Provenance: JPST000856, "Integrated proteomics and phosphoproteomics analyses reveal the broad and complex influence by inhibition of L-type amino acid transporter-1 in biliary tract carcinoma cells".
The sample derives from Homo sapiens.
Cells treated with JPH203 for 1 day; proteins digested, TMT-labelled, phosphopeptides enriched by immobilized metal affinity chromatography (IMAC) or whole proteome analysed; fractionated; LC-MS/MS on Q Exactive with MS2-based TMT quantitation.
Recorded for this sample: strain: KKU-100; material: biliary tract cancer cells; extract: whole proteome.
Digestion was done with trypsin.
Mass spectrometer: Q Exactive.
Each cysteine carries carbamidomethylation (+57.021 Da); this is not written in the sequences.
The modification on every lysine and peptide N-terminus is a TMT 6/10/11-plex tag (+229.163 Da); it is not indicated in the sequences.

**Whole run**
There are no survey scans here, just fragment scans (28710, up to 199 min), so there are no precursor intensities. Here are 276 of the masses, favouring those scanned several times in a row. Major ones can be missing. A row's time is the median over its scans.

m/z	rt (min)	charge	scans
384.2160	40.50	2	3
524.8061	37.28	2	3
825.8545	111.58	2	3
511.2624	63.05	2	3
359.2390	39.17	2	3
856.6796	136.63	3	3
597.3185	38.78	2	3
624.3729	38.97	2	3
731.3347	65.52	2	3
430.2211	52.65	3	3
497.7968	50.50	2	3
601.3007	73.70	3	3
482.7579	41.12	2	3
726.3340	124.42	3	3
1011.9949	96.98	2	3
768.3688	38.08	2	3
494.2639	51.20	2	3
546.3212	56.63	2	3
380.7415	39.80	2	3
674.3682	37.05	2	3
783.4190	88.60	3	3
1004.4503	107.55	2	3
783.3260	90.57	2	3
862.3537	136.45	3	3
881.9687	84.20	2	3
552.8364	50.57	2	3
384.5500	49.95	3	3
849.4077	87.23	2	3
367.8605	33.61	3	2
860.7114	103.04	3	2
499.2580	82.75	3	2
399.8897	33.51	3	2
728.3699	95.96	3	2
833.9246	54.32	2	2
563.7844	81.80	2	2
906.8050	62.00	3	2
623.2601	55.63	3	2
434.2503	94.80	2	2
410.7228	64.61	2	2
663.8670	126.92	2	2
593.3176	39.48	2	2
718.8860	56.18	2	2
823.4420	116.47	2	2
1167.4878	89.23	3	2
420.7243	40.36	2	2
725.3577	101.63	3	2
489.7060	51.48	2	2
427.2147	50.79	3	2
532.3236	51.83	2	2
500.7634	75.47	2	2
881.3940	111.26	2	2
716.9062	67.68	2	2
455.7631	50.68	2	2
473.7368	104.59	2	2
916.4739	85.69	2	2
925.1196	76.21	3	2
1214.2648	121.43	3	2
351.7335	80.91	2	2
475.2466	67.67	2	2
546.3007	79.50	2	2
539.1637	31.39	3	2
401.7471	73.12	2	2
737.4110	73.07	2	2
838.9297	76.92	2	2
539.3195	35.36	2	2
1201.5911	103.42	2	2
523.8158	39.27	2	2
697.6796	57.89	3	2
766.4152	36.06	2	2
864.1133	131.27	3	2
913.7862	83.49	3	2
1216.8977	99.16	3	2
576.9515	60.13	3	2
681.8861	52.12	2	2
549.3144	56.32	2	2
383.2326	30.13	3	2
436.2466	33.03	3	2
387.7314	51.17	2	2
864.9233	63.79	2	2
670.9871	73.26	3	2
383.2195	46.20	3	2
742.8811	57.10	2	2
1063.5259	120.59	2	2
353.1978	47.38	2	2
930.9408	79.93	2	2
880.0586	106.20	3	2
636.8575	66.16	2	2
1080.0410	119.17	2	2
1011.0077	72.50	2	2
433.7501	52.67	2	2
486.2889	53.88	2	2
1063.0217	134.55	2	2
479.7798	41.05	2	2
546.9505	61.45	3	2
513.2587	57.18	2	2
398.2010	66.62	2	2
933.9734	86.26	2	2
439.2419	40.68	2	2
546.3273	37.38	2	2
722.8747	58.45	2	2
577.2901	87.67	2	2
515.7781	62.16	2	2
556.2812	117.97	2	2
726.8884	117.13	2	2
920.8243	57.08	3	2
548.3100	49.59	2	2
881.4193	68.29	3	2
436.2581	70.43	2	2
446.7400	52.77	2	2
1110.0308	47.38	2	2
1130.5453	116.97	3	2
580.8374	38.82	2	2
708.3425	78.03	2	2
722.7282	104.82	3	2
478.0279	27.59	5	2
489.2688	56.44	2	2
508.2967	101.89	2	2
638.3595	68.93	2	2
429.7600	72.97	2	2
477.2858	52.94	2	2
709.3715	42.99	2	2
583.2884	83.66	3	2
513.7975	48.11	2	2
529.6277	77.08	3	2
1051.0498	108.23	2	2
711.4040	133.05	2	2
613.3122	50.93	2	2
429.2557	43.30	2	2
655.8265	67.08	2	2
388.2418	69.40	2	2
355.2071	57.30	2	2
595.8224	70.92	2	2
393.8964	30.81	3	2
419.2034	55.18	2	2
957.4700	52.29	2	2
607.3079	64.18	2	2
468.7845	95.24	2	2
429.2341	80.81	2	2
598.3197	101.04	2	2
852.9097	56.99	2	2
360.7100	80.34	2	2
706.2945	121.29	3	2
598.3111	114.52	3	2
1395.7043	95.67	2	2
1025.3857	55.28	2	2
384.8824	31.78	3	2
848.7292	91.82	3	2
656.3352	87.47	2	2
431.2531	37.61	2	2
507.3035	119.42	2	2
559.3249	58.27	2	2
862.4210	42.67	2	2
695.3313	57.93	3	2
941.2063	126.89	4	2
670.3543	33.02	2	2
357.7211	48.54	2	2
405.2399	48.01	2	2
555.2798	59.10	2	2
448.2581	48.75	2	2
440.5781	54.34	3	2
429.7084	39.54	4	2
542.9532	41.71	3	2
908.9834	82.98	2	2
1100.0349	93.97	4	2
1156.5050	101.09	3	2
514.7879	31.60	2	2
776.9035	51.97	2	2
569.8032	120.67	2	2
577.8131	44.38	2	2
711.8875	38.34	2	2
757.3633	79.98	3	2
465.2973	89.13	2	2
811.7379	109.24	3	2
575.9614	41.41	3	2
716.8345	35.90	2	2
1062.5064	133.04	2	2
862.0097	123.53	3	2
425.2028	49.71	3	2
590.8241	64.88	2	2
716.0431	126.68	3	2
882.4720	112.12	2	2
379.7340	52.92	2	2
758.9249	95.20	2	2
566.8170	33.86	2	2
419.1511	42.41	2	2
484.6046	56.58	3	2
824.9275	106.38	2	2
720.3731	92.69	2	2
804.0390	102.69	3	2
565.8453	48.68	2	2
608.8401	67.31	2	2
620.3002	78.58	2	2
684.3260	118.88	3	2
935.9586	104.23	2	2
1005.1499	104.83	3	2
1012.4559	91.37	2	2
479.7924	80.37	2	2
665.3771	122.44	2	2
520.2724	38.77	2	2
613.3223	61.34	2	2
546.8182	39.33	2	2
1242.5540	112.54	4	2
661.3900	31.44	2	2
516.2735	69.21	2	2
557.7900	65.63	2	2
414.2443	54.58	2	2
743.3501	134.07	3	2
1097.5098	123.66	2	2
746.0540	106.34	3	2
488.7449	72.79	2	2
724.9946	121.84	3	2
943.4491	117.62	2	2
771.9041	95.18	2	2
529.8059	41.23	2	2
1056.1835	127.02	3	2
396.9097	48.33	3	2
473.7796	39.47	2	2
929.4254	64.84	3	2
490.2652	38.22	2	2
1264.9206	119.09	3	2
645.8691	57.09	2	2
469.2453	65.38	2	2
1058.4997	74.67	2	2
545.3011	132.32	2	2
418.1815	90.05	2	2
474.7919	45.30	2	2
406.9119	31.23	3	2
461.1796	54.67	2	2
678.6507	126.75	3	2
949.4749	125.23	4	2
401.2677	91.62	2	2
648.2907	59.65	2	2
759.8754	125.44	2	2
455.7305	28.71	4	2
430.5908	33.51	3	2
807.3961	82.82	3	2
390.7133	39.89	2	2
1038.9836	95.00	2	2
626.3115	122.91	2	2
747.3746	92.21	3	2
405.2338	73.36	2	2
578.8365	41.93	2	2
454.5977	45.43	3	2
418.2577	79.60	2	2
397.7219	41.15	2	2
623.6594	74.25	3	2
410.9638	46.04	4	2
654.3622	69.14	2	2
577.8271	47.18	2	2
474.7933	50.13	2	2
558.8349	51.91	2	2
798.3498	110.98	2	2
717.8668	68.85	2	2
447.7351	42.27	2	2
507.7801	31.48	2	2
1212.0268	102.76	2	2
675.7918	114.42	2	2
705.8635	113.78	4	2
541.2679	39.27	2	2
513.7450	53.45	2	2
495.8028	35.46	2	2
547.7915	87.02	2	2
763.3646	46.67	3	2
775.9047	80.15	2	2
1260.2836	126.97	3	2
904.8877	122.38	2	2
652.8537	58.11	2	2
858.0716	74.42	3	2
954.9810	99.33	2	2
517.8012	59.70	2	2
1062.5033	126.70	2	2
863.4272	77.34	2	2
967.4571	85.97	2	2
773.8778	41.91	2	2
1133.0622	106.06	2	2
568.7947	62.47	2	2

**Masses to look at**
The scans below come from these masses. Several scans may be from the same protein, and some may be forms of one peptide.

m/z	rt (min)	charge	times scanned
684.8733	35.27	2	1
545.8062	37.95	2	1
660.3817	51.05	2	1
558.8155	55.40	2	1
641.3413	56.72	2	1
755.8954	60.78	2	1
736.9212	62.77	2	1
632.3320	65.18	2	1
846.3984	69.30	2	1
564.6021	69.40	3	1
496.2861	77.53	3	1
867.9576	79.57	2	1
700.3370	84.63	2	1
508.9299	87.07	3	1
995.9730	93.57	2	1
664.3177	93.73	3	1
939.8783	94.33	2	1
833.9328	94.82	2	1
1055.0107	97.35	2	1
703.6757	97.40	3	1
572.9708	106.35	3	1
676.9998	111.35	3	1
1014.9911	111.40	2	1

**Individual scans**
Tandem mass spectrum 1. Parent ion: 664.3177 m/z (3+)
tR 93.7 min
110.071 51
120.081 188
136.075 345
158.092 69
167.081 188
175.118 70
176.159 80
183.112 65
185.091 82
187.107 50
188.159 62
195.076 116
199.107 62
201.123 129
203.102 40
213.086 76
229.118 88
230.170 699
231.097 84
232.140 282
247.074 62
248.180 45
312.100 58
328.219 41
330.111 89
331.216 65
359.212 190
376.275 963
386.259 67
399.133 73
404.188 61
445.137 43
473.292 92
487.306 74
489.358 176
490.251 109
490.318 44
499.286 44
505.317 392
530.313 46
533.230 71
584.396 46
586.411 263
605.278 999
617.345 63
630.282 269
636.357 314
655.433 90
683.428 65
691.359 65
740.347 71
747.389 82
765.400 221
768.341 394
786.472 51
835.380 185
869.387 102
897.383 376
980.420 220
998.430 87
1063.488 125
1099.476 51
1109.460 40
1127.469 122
Match: EMDYETEVEMEK
Confidence in the match: high
Interpreted peaks: y1 +K 376.275; y2 +E 505.317; y3 +M 636.357; y4 +E 765.400; b1 +E 359.212; b2 +M 490.251; b3 +D 605.278; b4 +Y 768.341; b5 +E 897.383; b6 +T 998.430; b7 +E 1127.469; y2-H2O 487.306; y4-H2O 747.389; b6-H2O 980.420; b7-H2O 1109.460; a1 331.216; a4 740.347; a5 869.387; a7 1099.476; internal EV-CO 201.123; internal ET-CO 203.102; internal ET-H2O 213.086; internal EV 229.118; internal ET 231.097; internal MD 247.074; Y immonium 136.075; cleaved tag 230.170

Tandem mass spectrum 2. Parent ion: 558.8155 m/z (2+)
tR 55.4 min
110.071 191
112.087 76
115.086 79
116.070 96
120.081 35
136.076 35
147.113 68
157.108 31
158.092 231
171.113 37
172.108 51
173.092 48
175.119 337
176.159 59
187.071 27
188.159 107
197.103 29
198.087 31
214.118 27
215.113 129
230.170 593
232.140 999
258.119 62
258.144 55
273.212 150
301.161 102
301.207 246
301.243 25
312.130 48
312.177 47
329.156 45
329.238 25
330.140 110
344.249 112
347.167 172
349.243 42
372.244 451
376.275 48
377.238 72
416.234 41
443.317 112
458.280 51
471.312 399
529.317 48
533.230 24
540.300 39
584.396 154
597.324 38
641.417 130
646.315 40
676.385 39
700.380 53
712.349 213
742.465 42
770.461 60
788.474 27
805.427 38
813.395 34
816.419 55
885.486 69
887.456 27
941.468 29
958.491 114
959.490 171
Match: not identified

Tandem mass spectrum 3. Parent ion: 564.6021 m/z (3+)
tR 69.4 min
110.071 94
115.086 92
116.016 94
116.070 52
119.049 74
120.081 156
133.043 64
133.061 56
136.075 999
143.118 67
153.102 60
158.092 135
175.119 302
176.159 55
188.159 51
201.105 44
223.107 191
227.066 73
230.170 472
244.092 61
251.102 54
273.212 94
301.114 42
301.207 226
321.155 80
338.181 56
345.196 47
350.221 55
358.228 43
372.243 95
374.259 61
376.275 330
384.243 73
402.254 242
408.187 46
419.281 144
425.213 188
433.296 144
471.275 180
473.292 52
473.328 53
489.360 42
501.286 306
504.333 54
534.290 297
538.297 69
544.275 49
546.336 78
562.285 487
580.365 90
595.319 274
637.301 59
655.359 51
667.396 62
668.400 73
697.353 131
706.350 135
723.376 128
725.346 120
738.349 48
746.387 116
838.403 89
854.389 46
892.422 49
Match: ATCYEDQGISYR
Confidence in the match: high
Interpreted peaks: y1 +R 175.119; y2 +Y 338.181; y3 +S 425.213; y4 +I 538.297; y5 +G 595.319; y6 +Q 723.376; y7 +D 838.403; b1 +A 301.207; b2 +T 402.254; b3 +C 562.285; b4 +Y 725.346; b5 +E 854.389; y1-NH3 158.092; y2-NH3 321.155; y3-NH3 408.187; y6-NH3 706.350; b2-H2O 384.243; b3-H2O 544.275; a1 273.212; a2 374.259; a3 534.290; a4 697.353; internal SY-CO 223.107; internal DQ 244.092; internal SY 251.102; internal DQG 301.114; C(cam) immonium 133.043; Y immonium 136.075; cleaved tag 230.170

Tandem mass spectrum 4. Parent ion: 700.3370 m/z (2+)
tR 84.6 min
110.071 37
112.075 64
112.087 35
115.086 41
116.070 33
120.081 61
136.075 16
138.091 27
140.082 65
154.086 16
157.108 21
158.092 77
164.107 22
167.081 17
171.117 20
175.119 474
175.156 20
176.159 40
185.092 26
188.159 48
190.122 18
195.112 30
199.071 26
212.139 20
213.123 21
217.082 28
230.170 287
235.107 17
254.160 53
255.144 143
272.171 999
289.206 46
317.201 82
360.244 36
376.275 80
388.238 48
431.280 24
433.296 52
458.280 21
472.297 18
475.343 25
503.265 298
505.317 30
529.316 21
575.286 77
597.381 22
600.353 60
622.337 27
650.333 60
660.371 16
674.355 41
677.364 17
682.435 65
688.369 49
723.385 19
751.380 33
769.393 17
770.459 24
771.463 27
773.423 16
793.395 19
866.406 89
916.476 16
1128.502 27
Match: SADFTN[+0.9840]FDPR
Confidence in the match: high
Interpreted peaks: y1 +R 175.119; y2 +P 272.171; b1 +S 317.201; b2 +A 388.238; b3 +D 503.265; b4 +F 650.333; b5 +T 751.380; b6 +N[+0.9840] 866.406; b8 +FD 1128.502; y1-H2O 157.108; y1-NH3 158.092; y2-H2O 254.160; y2-NH3 255.144; a1 289.206; a2 360.244; a4 622.337; a5 723.385; internal TN[+0.9840]-H2O 199.071; internal TN[+0.9840] 217.082; R-NH3 immonium 112.087; F immonium 120.081; cleaved tag 230.170

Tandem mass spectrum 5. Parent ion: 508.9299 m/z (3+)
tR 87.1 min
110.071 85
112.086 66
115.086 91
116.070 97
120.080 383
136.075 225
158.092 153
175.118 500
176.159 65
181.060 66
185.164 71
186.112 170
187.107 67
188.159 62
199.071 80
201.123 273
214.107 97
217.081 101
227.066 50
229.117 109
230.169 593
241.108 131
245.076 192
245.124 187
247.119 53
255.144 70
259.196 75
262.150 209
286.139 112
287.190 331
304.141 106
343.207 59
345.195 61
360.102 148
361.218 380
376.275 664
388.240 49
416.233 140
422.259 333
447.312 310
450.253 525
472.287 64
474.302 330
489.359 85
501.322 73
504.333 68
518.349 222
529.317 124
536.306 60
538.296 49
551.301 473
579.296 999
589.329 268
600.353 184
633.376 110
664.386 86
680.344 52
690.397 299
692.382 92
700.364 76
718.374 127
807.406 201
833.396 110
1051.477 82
Match: GYEIDEDIVSR
Confidence in the match: high
Interpreted peaks: y1 +R 175.118; y2 +S 262.150; y3 +V 361.218; y4 +I 474.302; y5 +D 589.329; y6 +E 718.374; y7 +D 833.396; b1 +G 287.190; b2 +Y 450.253; b3 +E 579.296; b4 +I 692.382; b5 +D 807.406; b7 +ED 1051.477; y1-NH3 158.092; y2-NH3 245.124; y3-H2O 343.207; y6-H2O 700.364; a1 259.196; a2 422.259; a3 551.301; a4 664.386; internal VS 187.107; internal ID-CO 201.123; internal DE-CO 217.081; internal DE-H2O 227.066; internal ID 229.117; internal DE 245.076; internal DED 360.102; R-NH3 immonium 112.086; Y immonium 136.075; cleaved tag 230.169

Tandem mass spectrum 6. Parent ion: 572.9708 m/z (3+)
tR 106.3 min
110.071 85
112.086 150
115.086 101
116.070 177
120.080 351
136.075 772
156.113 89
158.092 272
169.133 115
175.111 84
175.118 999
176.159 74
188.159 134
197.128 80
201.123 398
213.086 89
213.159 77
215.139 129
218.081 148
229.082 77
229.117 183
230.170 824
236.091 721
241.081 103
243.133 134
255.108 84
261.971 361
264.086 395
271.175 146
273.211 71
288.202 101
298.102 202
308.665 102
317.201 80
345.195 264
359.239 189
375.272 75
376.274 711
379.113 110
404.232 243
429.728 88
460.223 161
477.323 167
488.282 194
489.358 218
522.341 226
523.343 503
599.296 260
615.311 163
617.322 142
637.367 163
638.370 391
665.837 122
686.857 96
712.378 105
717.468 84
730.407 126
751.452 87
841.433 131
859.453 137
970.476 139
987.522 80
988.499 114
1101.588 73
Match: DDRIEELEEALR
Confidence in the match: high
Interpreted peaks: y1 +R 175.118; y2 +L 288.202; y3 +A 359.239; y4 +E 488.282; y5 +E 617.322; y6 +L 730.407; y7 +E 859.453; y8 +E 988.499; y11^2+ +DRI 686.857; b1 +D 345.195; b2 +D 460.223; b3^2+ +R 308.665; b5^2+ +IE 429.728; b8^2+ +ELE 615.311; y1-NH3 158.092; y2-NH3 271.175; b3-NH3 599.296; b4-NH3 712.378; a1 317.201; R-NH3 immonium 112.086; cleaved tag 230.170

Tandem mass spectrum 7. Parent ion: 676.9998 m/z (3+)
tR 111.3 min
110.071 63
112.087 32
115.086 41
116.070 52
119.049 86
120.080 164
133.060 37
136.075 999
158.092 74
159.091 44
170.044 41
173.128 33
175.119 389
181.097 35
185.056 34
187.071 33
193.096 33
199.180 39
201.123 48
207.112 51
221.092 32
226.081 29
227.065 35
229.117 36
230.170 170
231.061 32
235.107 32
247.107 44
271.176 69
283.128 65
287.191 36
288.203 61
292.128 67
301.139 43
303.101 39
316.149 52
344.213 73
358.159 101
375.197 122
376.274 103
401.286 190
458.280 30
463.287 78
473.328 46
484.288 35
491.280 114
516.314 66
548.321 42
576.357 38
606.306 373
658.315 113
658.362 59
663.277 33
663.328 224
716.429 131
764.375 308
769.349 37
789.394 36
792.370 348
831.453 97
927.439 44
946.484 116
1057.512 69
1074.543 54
Match: GGFDGEYQDDSLDLLR
Confidence in the match: fairly high
Interpreted peaks: y1 +R 175.119; y2 +L 288.203; y3 +L 401.286; y4 +D 516.314; y6 +SL 716.429; y7 +D 831.453; y8 +D 946.484; y9 +Q 1074.543; b1 +G 287.191; b2 +G 344.213; b3 +F 491.280; b4 +D 606.306; b5 +G 663.328; b6 +E 792.370; y1-NH3 158.092; y2-NH3 271.176; y9-NH3 1057.512; a3 463.287; a6 764.375; internal SL-CO 173.128; internal GE 187.071; internal SL 201.123; internal LD 229.117; internal DD 231.061; internal YQ 292.128; internal DSL 316.149; R-NH3 immonium 112.087; F immonium 120.080; Y immonium 136.075; cleaved tag 230.170

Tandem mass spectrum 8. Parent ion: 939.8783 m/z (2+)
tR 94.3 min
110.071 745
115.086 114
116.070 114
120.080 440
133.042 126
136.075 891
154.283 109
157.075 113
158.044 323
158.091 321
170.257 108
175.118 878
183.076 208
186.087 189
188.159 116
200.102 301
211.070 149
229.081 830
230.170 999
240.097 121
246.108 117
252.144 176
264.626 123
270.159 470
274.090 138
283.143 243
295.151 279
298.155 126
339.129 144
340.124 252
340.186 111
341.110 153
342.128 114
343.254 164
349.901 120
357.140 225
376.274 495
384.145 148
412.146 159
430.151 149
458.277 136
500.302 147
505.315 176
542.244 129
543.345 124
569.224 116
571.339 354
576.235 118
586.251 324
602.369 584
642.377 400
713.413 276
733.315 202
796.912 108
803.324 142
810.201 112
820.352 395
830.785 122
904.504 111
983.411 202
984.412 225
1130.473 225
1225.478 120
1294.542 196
Match: unknown

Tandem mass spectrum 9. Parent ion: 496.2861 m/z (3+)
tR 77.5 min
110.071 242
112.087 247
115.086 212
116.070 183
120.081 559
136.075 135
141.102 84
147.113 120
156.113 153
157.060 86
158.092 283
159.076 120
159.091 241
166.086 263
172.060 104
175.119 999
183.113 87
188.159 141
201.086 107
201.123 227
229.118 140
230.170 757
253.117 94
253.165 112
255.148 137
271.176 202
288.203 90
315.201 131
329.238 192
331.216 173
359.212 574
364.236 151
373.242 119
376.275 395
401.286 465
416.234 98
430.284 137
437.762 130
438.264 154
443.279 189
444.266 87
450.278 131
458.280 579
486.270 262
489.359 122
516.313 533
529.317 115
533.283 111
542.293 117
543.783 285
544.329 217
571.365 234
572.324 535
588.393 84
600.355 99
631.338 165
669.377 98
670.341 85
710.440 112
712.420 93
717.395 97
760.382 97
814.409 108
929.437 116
Match: EVLREN[+0.9840]DLLR
Confidence in the match: high
Interpreted peaks: y1 +R 175.119; y2 +L 288.203; y3 +L 401.286; y4 +D 516.313; y5 +N[+0.9840] 631.338; y6 +E 760.382; b1 +E 359.212; b2 +V 458.280; b3 +L 571.365; b4^2+ +R 364.236; b6^2+ +EN[+0.9840] 486.270; b7^2+ +D 543.783; y1-NH3 158.092; y2-NH3 271.176; b4-NH3 710.440; a1 331.216; a2 430.284; R-NH3 immonium 112.087; cleaved tag 230.170

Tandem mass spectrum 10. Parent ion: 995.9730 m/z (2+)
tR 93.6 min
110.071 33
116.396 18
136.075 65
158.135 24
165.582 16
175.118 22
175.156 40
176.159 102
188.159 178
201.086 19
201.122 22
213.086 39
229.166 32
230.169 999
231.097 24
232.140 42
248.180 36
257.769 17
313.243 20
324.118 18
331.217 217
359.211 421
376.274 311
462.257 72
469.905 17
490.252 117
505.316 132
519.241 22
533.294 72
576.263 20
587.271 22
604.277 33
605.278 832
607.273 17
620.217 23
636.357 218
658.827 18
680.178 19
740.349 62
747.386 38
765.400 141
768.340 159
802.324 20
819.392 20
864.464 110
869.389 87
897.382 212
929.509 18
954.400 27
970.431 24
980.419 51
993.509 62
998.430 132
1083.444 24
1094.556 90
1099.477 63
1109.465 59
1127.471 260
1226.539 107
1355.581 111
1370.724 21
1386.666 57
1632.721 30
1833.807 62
The same neutral mass as scan 1, in a different charge state and at about the same time. Recurring here: that scan's b4, b5, b6, b7, y1, y2, y3 and y4.
Match: EMDYETEVEMEK
Confidence in the match: high
Interpreted peaks: y1 +K 376.274; y2 +E 505.316; y3 +M 636.357; y4 +E 765.400; y5 +V 864.464; y6 +E 993.509; y7 +T 1094.556; y9 +YE 1386.666; y11 +MD 1632.721; b1 +E 359.211; b2 +M 490.252; b3 +D 605.278; b4 +Y 768.340; b5 +E 897.382; b6 +T 998.430; b7 +E 1127.471; b8 +V 1226.539; b9 +E 1355.581; y4-H2O 747.386; b3-H2O 587.271; b6-H2O 980.419; b7-H2O 1109.465; a1 331.217; a2 462.257; a4 740.349; a5 869.389; a6 970.431; a7 1099.477; internal ET-H2O 213.086; internal ET 231.097; Y immonium 136.075; cleaved tag 230.169

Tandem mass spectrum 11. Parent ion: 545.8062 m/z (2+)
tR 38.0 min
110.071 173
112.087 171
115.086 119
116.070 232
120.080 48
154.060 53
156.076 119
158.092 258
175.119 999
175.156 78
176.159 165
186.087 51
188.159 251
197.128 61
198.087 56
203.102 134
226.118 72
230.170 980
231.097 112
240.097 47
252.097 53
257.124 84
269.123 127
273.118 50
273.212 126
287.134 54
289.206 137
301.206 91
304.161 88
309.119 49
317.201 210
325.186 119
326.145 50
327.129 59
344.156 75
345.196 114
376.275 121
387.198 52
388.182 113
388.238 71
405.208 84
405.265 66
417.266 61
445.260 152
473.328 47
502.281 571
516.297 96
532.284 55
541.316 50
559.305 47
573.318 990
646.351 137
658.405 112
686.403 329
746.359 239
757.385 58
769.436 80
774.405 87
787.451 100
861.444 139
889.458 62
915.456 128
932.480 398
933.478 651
Match: SQGAITER
Confidence in the match: high
Interpreted peaks: y1 +R 175.119; y2 +E 304.161; y3 +T 405.208; y6 +GAI 646.351; y7 +Q 774.405; b1 +S 317.201; b2 +Q 445.260; b3 +G 502.281; b4 +A 573.318; b5 +I 686.403; b6 +T 787.451; y1-NH3 158.092; y2-NH3 287.134; y3-H2O 387.198; y3-NH3 388.182; y7-NH3 757.385; b6-H2O 769.436; a1 289.206; a2 417.266; a5 658.405; internal QG 186.087; internal TE-CO 203.102; internal TE 231.097; internal QGA 257.124; R-NH3 immonium 112.087; cleaved tag 230.170

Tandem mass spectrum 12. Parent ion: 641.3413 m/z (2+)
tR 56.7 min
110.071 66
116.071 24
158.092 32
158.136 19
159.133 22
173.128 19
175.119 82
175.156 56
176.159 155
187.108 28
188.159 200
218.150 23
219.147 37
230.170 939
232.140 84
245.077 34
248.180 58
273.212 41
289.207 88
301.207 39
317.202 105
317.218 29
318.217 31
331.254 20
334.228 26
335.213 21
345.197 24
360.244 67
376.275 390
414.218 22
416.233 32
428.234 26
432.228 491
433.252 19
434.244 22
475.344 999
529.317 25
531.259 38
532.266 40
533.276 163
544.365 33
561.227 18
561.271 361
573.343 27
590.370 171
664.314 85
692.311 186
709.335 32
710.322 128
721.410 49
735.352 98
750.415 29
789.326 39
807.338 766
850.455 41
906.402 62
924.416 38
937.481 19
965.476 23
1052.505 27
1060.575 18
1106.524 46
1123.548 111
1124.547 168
Match: SDEMN[+0.9840]VK
Confidence in the match: high
Interpreted peaks: y1 +K 376.275; y2 +V 475.344; y3 +N[+0.9840] 590.370; y4 +M 721.410; y5 +E 850.455; y6 +D 965.476; b1 +S 317.202; b2 +D 432.228; b3 +E 561.271; b4 +M 692.311; b5 +N[+0.9840] 807.338; b6 +V 906.402; y3-NH3 573.343; b2-H2O 414.218; b5-H2O 789.326; a1 289.207; a3 533.276; a4 664.314; internal DE 245.077; cleaved tag 230.170

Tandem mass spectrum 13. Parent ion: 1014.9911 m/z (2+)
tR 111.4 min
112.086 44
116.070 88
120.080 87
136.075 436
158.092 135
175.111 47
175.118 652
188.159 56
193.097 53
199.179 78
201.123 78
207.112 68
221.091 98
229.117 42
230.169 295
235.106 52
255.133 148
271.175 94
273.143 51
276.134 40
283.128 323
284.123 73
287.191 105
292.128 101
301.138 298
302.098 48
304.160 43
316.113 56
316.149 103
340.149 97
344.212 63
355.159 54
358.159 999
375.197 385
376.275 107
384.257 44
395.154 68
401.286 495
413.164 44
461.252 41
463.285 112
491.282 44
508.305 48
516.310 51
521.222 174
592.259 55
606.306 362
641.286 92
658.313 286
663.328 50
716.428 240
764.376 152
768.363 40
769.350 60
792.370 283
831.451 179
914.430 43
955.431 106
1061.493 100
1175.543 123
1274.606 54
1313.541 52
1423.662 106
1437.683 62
The same neutral mass as scan 7, at another charge and at about the same time. Recurring here: that scan's b4, b5, b6, y1, y3, y4, y6 and y7.
Match: GGFDGEYQDDSLDLLR
Confidence in the match: high
Interpreted peaks: y1 +R 175.118; y3 +LL 401.286; y4 +D 516.310; y6 +SL 716.428; y7 +D 831.451; y12 1423.662; b1 +G 287.191; b2 +G 344.212; b3 +F 491.282; b4 +D 606.306; b5 +G 663.328; b6 +E 792.370; b7 +Y 955.431; b10 +QDD 1313.541; y1-NH3 158.092; y2-NH3 271.175; y3-NH3 384.257; a3 463.285; a6 764.376; internal SL 201.123; internal LD 229.117; internal YQ 292.128; internal DGE 302.098; internal DSL 316.149; R-NH3 immonium 112.086; F immonium 120.080; Y immonium 136.075; cleaved tag 230.169

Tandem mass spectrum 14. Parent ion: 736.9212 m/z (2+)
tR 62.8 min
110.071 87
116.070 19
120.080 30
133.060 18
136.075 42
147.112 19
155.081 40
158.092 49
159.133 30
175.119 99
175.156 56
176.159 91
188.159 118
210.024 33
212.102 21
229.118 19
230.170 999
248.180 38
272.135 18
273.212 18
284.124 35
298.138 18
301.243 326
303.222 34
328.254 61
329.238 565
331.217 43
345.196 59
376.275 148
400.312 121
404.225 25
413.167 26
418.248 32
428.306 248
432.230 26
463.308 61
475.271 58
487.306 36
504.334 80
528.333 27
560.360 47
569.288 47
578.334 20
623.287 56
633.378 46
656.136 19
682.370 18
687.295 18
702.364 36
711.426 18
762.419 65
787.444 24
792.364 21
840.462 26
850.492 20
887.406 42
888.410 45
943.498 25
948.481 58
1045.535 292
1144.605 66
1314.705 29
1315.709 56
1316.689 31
Match: VVPGEEEQK
Confidence in the match: high
Interpreted peaks: y1 +K 376.275; y2 +Q 504.334; y3 +E 633.378; y4 +E 762.419; y6 +GE 948.481; y7 +P 1045.535; y8 +V 1144.605; b1 +V 329.238; b2 +V 428.306; b5 +PGE 711.426; b6 +E 840.462; y2-NH3 487.306; a1 301.243; a2 400.312; internal PG 155.081; internal PGE 284.124; internal PGEE 413.167; cleaved tag 230.170

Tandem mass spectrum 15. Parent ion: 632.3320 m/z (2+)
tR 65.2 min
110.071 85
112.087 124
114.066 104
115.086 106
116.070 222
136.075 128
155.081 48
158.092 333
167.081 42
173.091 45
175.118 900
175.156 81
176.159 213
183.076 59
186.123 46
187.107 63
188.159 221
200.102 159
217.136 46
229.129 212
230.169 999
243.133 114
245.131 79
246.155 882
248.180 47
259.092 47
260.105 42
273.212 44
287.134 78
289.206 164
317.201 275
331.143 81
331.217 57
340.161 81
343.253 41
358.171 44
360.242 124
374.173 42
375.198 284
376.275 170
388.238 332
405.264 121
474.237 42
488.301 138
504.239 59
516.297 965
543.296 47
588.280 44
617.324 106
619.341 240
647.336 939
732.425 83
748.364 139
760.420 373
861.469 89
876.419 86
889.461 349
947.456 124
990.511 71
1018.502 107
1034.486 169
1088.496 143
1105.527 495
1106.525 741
Match: SAQMLEEAR
Confidence in the match: high
Interpreted peaks: y1 +R 175.118; y2 +A 246.155; y3 +E 375.198; y4 +E 504.239; y5 +L 617.324; y6 +M 748.364; y7 +Q 876.419; y8 +A 947.456; y8^2+ 474.237; b1 +S 317.201; b2 +A 388.238; b3 +Q 516.297; b4 +M 647.336; b5 +L 760.420; b6 +E 889.461; b7 +E 1018.502; y1-NH3 158.092; y2-NH3 229.129; y3-NH3 358.171; a1 289.206; a2 360.242; a3 488.301; a4 619.341; a5 732.425; a6 861.469; a7 990.511; internal AQ 200.102; internal ML-CO 217.136; internal LE 243.133; internal ML 245.131; internal EE 259.092; internal QM 260.105; internal AQM 331.143; internal MLE 374.173; R-NH3 immonium 112.087; cleaved tag 230.169

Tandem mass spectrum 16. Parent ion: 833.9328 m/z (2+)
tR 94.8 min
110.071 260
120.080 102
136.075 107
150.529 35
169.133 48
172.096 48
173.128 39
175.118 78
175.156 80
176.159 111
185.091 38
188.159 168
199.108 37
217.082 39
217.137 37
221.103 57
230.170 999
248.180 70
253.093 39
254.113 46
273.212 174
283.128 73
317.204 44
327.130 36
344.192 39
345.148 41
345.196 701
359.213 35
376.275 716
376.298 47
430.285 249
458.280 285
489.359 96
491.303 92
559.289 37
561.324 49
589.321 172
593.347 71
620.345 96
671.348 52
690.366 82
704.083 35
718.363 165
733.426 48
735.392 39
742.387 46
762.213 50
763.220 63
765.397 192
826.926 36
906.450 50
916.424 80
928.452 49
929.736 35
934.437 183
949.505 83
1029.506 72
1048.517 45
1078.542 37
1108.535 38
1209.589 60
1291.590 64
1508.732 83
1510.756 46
Match: DIMEDTIEDK
Confidence in the match: high
Interpreted peaks: y1 +K 376.275; y2 +D 491.303; y3 +E 620.345; y4 +I 733.426; y6 +DT 949.505; y7 +E 1078.542; y8 +M 1209.589; b1 +D 345.196; b2 +I 458.280; b3 +M 589.321; b4 +E 718.363; b6 +DT 934.437; b9 +IED 1291.590; b6-H2O 916.424; b7-H2O 1029.506; a1 317.204; a2 430.285; a3 561.324; a4 690.366; internal DT 217.082; cleaved tag 230.170

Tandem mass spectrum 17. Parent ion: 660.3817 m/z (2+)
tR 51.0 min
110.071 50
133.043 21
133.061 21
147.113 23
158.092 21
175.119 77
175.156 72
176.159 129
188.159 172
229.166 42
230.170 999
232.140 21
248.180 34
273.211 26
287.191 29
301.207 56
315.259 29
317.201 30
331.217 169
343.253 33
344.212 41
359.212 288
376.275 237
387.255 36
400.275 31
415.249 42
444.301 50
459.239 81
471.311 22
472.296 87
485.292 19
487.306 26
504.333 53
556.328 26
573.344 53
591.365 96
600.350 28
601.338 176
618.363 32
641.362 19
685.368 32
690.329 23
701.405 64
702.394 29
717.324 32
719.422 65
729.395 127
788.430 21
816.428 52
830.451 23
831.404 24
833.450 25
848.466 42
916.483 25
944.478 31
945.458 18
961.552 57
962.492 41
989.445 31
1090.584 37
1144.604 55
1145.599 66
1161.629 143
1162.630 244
Match: ELEQSQK
Confidence in the match: high
Interpreted peaks: y1 +K 376.275; y2 +Q 504.333; y3 +S 591.365; y4 +Q 719.422; y5 +E 848.466; y6 +L 961.552; b1 +E 359.212; b2 +L 472.296; b3 +E 601.338; b4 +Q 729.395; b5 +S 816.428; b6 +Q 944.478; y2-NH3 487.306; y4-NH3 702.394; y5-H2O 830.451; a1 331.217; a2 444.301; a3 573.344; a4 701.405; a5 788.430; cleaved tag 230.170

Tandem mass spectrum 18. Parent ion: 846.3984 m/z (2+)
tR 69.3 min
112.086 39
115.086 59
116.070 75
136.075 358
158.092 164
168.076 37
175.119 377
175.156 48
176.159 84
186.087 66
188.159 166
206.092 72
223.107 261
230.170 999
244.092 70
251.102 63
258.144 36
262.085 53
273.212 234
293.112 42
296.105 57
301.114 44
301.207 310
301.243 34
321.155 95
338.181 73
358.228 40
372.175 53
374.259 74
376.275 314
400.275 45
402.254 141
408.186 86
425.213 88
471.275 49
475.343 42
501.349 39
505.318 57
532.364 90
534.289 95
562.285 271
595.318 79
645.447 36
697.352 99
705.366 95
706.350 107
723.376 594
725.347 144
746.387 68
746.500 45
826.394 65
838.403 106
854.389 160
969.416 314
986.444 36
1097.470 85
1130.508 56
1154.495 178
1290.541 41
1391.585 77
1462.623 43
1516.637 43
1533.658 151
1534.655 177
Same neutral mass as scan 3, in a different charge state and at about the same time. Shared peaks include scan 3's b4, b5, y1, y2, y3, y5, y6 and y7.
Match: ATCYEDQGISYR
Confidence in the match: high
Interpreted peaks: y1 +R 175.119; y2 +Y 338.181; y3 +S 425.213; y5 +GI 595.318; y6 +Q 723.376; y7 +D 838.403; y9 +YE 1130.508; y10 +C 1290.541; y11 +T 1391.585; b1 +A 301.207; b2 +T 402.254; b3 +C 562.285; b4 +Y 725.347; b5 +E 854.389; b6 +D 969.416; b7 +Q 1097.470; b8 +G 1154.495; y1-NH3 158.092; y2-NH3 321.155; y3-NH3 408.186; y6-H2O 705.366; y6-NH3 706.350; a1 273.212; a2 374.259; a3 534.289; a4 697.352; a5 826.394; internal QG 186.087; internal SY-CO 223.107; internal DQ 244.092; internal SY 251.102; internal GIS 258.144; internal TC 262.085; internal YE 293.112; internal DQG 301.114; R-NH3 immonium 112.086; Y immonium 136.075; cleaved tag 230.170

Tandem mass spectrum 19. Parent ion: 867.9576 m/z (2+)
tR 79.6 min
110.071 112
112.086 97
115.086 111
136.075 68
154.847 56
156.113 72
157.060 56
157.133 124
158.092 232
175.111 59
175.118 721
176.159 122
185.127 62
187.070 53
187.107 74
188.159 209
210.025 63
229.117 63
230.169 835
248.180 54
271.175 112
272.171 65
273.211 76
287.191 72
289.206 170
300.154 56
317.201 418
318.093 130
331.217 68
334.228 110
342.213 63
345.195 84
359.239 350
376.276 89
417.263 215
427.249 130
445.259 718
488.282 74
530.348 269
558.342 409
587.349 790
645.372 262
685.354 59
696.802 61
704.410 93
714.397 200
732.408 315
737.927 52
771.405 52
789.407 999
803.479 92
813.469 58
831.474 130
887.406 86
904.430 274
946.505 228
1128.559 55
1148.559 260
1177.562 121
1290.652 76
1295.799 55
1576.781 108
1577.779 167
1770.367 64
Match: SQISSVN[+0.9840]SDVEALR
Confidence in the match: high
Interpreted peaks: y1 +R 175.118; y3 +AL 359.239; y4 +E 488.282; y5 +V 587.349; y7 +SD 789.407; y8 +N[+0.9840] 904.430; y11 +SSV 1177.562; y12 +I 1290.652; b1 +S 317.201; b2 +Q 445.259; b3 +I 558.342; b4 +S 645.372; b5 +S 732.408; b6 +V 831.474; b7 +N[+0.9840] 946.505; b9 +SD 1148.559; y1-NH3 158.092; y2-NH3 271.175; y3-NH3 342.213; y6-NH3 685.354; y7-H2O 771.405; y8-NH3 887.406; b2-H2O 427.249; b5-H2O 714.397; b6-H2O 813.469; a1 289.206; a2 417.263; a3 530.348; a5 704.410; a6 803.479; internal AL-CO 157.133; internal AL 185.127; internal SV 187.107; internal VE 229.117; internal VEA 300.154; internal N[+0.9840]SD 318.093; R-NH3 immonium 112.086; cleaved tag 230.169

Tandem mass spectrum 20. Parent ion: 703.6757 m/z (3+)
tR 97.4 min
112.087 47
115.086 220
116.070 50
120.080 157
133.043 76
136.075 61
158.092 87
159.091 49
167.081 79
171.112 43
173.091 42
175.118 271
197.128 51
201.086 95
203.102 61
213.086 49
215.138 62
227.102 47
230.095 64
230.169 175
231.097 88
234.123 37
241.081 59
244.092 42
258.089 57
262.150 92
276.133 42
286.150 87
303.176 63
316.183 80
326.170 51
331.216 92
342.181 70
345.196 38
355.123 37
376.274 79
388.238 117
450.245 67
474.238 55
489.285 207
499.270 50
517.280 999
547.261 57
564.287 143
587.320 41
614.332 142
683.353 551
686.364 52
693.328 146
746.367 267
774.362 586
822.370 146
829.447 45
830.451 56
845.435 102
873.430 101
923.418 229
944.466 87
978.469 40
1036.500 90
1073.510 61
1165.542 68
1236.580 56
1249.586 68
Match: TGEPCVAELTEENFQR
Confidence in the match: high
Interpreted peaks: y1 +R 175.118; y2 +Q 303.176; y3 +F 450.245; y4 +N 564.287; y5 +E 693.328; y6 +E 822.370; y7 +T 923.418; y8 +L 1036.500; y9 +E 1165.542; y10 +A 1236.580; b1 +T 331.216; b2 +G 388.238; b3 +E 517.280; b4 +P 614.332; b5 +C 774.362; b6 +V 873.430; b7 +A 944.466; b8 +E 1073.510; y1-NH3 158.092; y2-NH3 286.150; y4-NH3 547.261; b3-H2O 499.270; a3 489.285; a5 746.367; a6 845.435; internal VA 171.112; internal AE-CO 173.091; internal LT-H2O 197.128; internal AE 201.086; internal TE-CO 203.102; internal TE-H2O 213.086; internal LT 215.138; internal EP 227.102; internal PC-CO 230.095; internal TE 231.097; internal EN 244.092; internal PC 258.089; internal FQ 276.133; R-NH3 immonium 112.087; F immonium 120.080; C(cam) immonium 133.043; cleaved tag 230.169

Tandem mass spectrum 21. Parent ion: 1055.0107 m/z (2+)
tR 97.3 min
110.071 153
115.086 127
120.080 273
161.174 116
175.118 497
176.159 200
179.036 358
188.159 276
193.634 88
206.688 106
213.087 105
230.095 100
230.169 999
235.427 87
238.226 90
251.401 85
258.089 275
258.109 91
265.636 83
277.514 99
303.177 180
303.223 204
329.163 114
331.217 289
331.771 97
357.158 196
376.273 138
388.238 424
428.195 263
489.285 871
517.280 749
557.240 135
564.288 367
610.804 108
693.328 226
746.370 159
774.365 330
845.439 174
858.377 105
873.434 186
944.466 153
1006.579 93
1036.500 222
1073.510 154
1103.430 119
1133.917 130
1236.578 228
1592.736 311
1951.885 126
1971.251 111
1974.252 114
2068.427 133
The same neutral mass as scan 20, at another charge and at about the same time. Recurring here: that scan's b7, b8, y1, y2, y4, y5, y8 and y10.
Match: TGEPCVAELTEENFQR
Confidence in the match: high
Interpreted peaks: y1 +R 175.118; y2 +Q 303.177; y4 +NF 564.288; y5 +E 693.328; y8 +LTE 1036.500; y10 +AE 1236.578; y13 +PCV 1592.736; b1 +T 331.217; b2 +G 388.238; b3 +E 517.280; b5 +PC 774.365; b6 +V 873.434; b7 +A 944.466; b8 +E 1073.510; a1 303.223; a3 489.285; a5 746.370; a6 845.439; internal PC-CO 230.095; internal PC 258.089; internal PCV 357.158; internal PCVA 428.195; internal PCVAE 557.240; F immonium 120.080; cleaved tag 230.169

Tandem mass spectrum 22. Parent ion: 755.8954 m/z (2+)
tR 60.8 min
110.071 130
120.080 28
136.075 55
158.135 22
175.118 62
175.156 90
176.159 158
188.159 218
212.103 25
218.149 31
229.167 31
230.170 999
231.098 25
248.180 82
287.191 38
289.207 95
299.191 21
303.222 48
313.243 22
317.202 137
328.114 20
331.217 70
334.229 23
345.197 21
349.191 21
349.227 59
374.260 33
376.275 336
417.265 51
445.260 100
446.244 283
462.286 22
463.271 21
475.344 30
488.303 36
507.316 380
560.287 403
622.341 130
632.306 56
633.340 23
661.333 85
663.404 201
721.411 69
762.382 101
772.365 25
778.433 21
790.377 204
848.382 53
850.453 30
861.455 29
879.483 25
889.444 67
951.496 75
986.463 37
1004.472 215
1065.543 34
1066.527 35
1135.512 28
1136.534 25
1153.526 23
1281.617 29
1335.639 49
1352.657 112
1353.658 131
Match: SQDTEVDMK
Confidence in the match: high
Interpreted peaks: y1 +K 376.275; y2 +M 507.316; y3 +D 622.341; y4 +V 721.411; y5 +E 850.453; y6 +T 951.496; y7 +D 1066.527; b1 +S 317.202; b2 +Q 445.260; b3 +D 560.287; b4 +T 661.333; b5 +E 790.377; b6 +V 889.444; b7 +D 1004.472; b8 +M 1135.512; b5-H2O 772.365; b7-H2O 986.463; a1 289.207; a2 417.265; a4 633.340; a5 762.382; a6 861.455; internal TE 231.098; cleaved tag 230.170

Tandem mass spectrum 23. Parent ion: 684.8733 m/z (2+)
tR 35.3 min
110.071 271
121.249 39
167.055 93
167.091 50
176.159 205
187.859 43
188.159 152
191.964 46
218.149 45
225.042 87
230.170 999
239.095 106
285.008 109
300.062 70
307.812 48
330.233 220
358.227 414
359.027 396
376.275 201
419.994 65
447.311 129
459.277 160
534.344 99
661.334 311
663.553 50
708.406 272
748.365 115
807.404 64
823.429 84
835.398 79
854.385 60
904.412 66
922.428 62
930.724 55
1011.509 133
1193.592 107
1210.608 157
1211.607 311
Match: QTSDSSSAK
Confidence in the match: high
Interpreted peaks: y1 +K 376.275; y2 +A 447.311; y3 +S 534.344; y5 +SS 708.406; y6 +D 823.429; y8 +TS 1011.509; b1 +Q 358.227; b2 +T 459.277; b4 +SD 661.334; b5 +S 748.365; b6 +S 835.398; b7 +S 922.428; b7-H2O 904.412; a1 330.233; a6 807.404; cleaved tag 230.170

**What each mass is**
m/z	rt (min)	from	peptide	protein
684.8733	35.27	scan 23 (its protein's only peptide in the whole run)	QTSDSSSAK	RIOK1 (rests on one peptide)
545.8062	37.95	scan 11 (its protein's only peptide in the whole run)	SQGAITER	REEP3 (rests on one peptide)
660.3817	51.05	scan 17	ELEQSQK	MPRIP
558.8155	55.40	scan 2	no label	-
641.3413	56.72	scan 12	SDEMN[+0.9840]VK	MYL6
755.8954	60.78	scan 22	SQDTEVDMK	SLC3A2
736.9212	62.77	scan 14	VVPGEEEQK	PLAT
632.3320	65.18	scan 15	SAQMLEEAR	ERC1
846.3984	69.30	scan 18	ATCYEDQGISYR	PLAT
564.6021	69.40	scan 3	ATCYEDQGISYR	PLAT
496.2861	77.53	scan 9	EVLREN[+0.9840]DLLR	ERC1
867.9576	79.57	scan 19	SQISSVN[+0.9840]SDVEALR	MPRIP
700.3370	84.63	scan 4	SADFTN[+0.9840]FDPR	CA2
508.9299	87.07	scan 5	GYEIDEDIVSR	TOR1A
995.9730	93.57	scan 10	EMDYETEVEMEK	NUP160
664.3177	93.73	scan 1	EMDYETEVEMEK	NUP160
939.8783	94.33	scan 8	no label	-
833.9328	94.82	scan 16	DIMEDTIEDK	STXBP1
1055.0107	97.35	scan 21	TGEPCVAELTEENFQR	ERC1
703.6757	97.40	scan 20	TGEPCVAELTEENFQR	ERC1
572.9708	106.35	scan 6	DDRIEELEEALR	ERC1
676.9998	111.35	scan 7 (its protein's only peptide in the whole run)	GGFDGEYQDDSLDLLR	DNAJC21 (rests on one peptide)
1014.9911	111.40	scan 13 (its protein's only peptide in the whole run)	GGFDGEYQDDSLDLLR	DNAJC21 (rests on one peptide)

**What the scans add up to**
- Scans 3, 14 and 18: 2 peptides of Tissue-type plasminogen activator (PLAT, P00750). These scans cover residues 125-136 and 378-386 of its 562 residues.
- Scans 6, 9, 15, 20 and 21: 4 peptides of ELKS/Rab6-interacting/CAST family member 1 (ERC1, Q8IUD2). These scans cover residues 160-169, 254-269, 807-815 and 836-847 of its 1116 residues.
- Scans 17 and 19: 2 peptides of Myosin phosphatase Rho-interacting protein (MPRIP, Q6WCQ1). These scans cover residues 682-688 and 793-806 of its 1025 residues.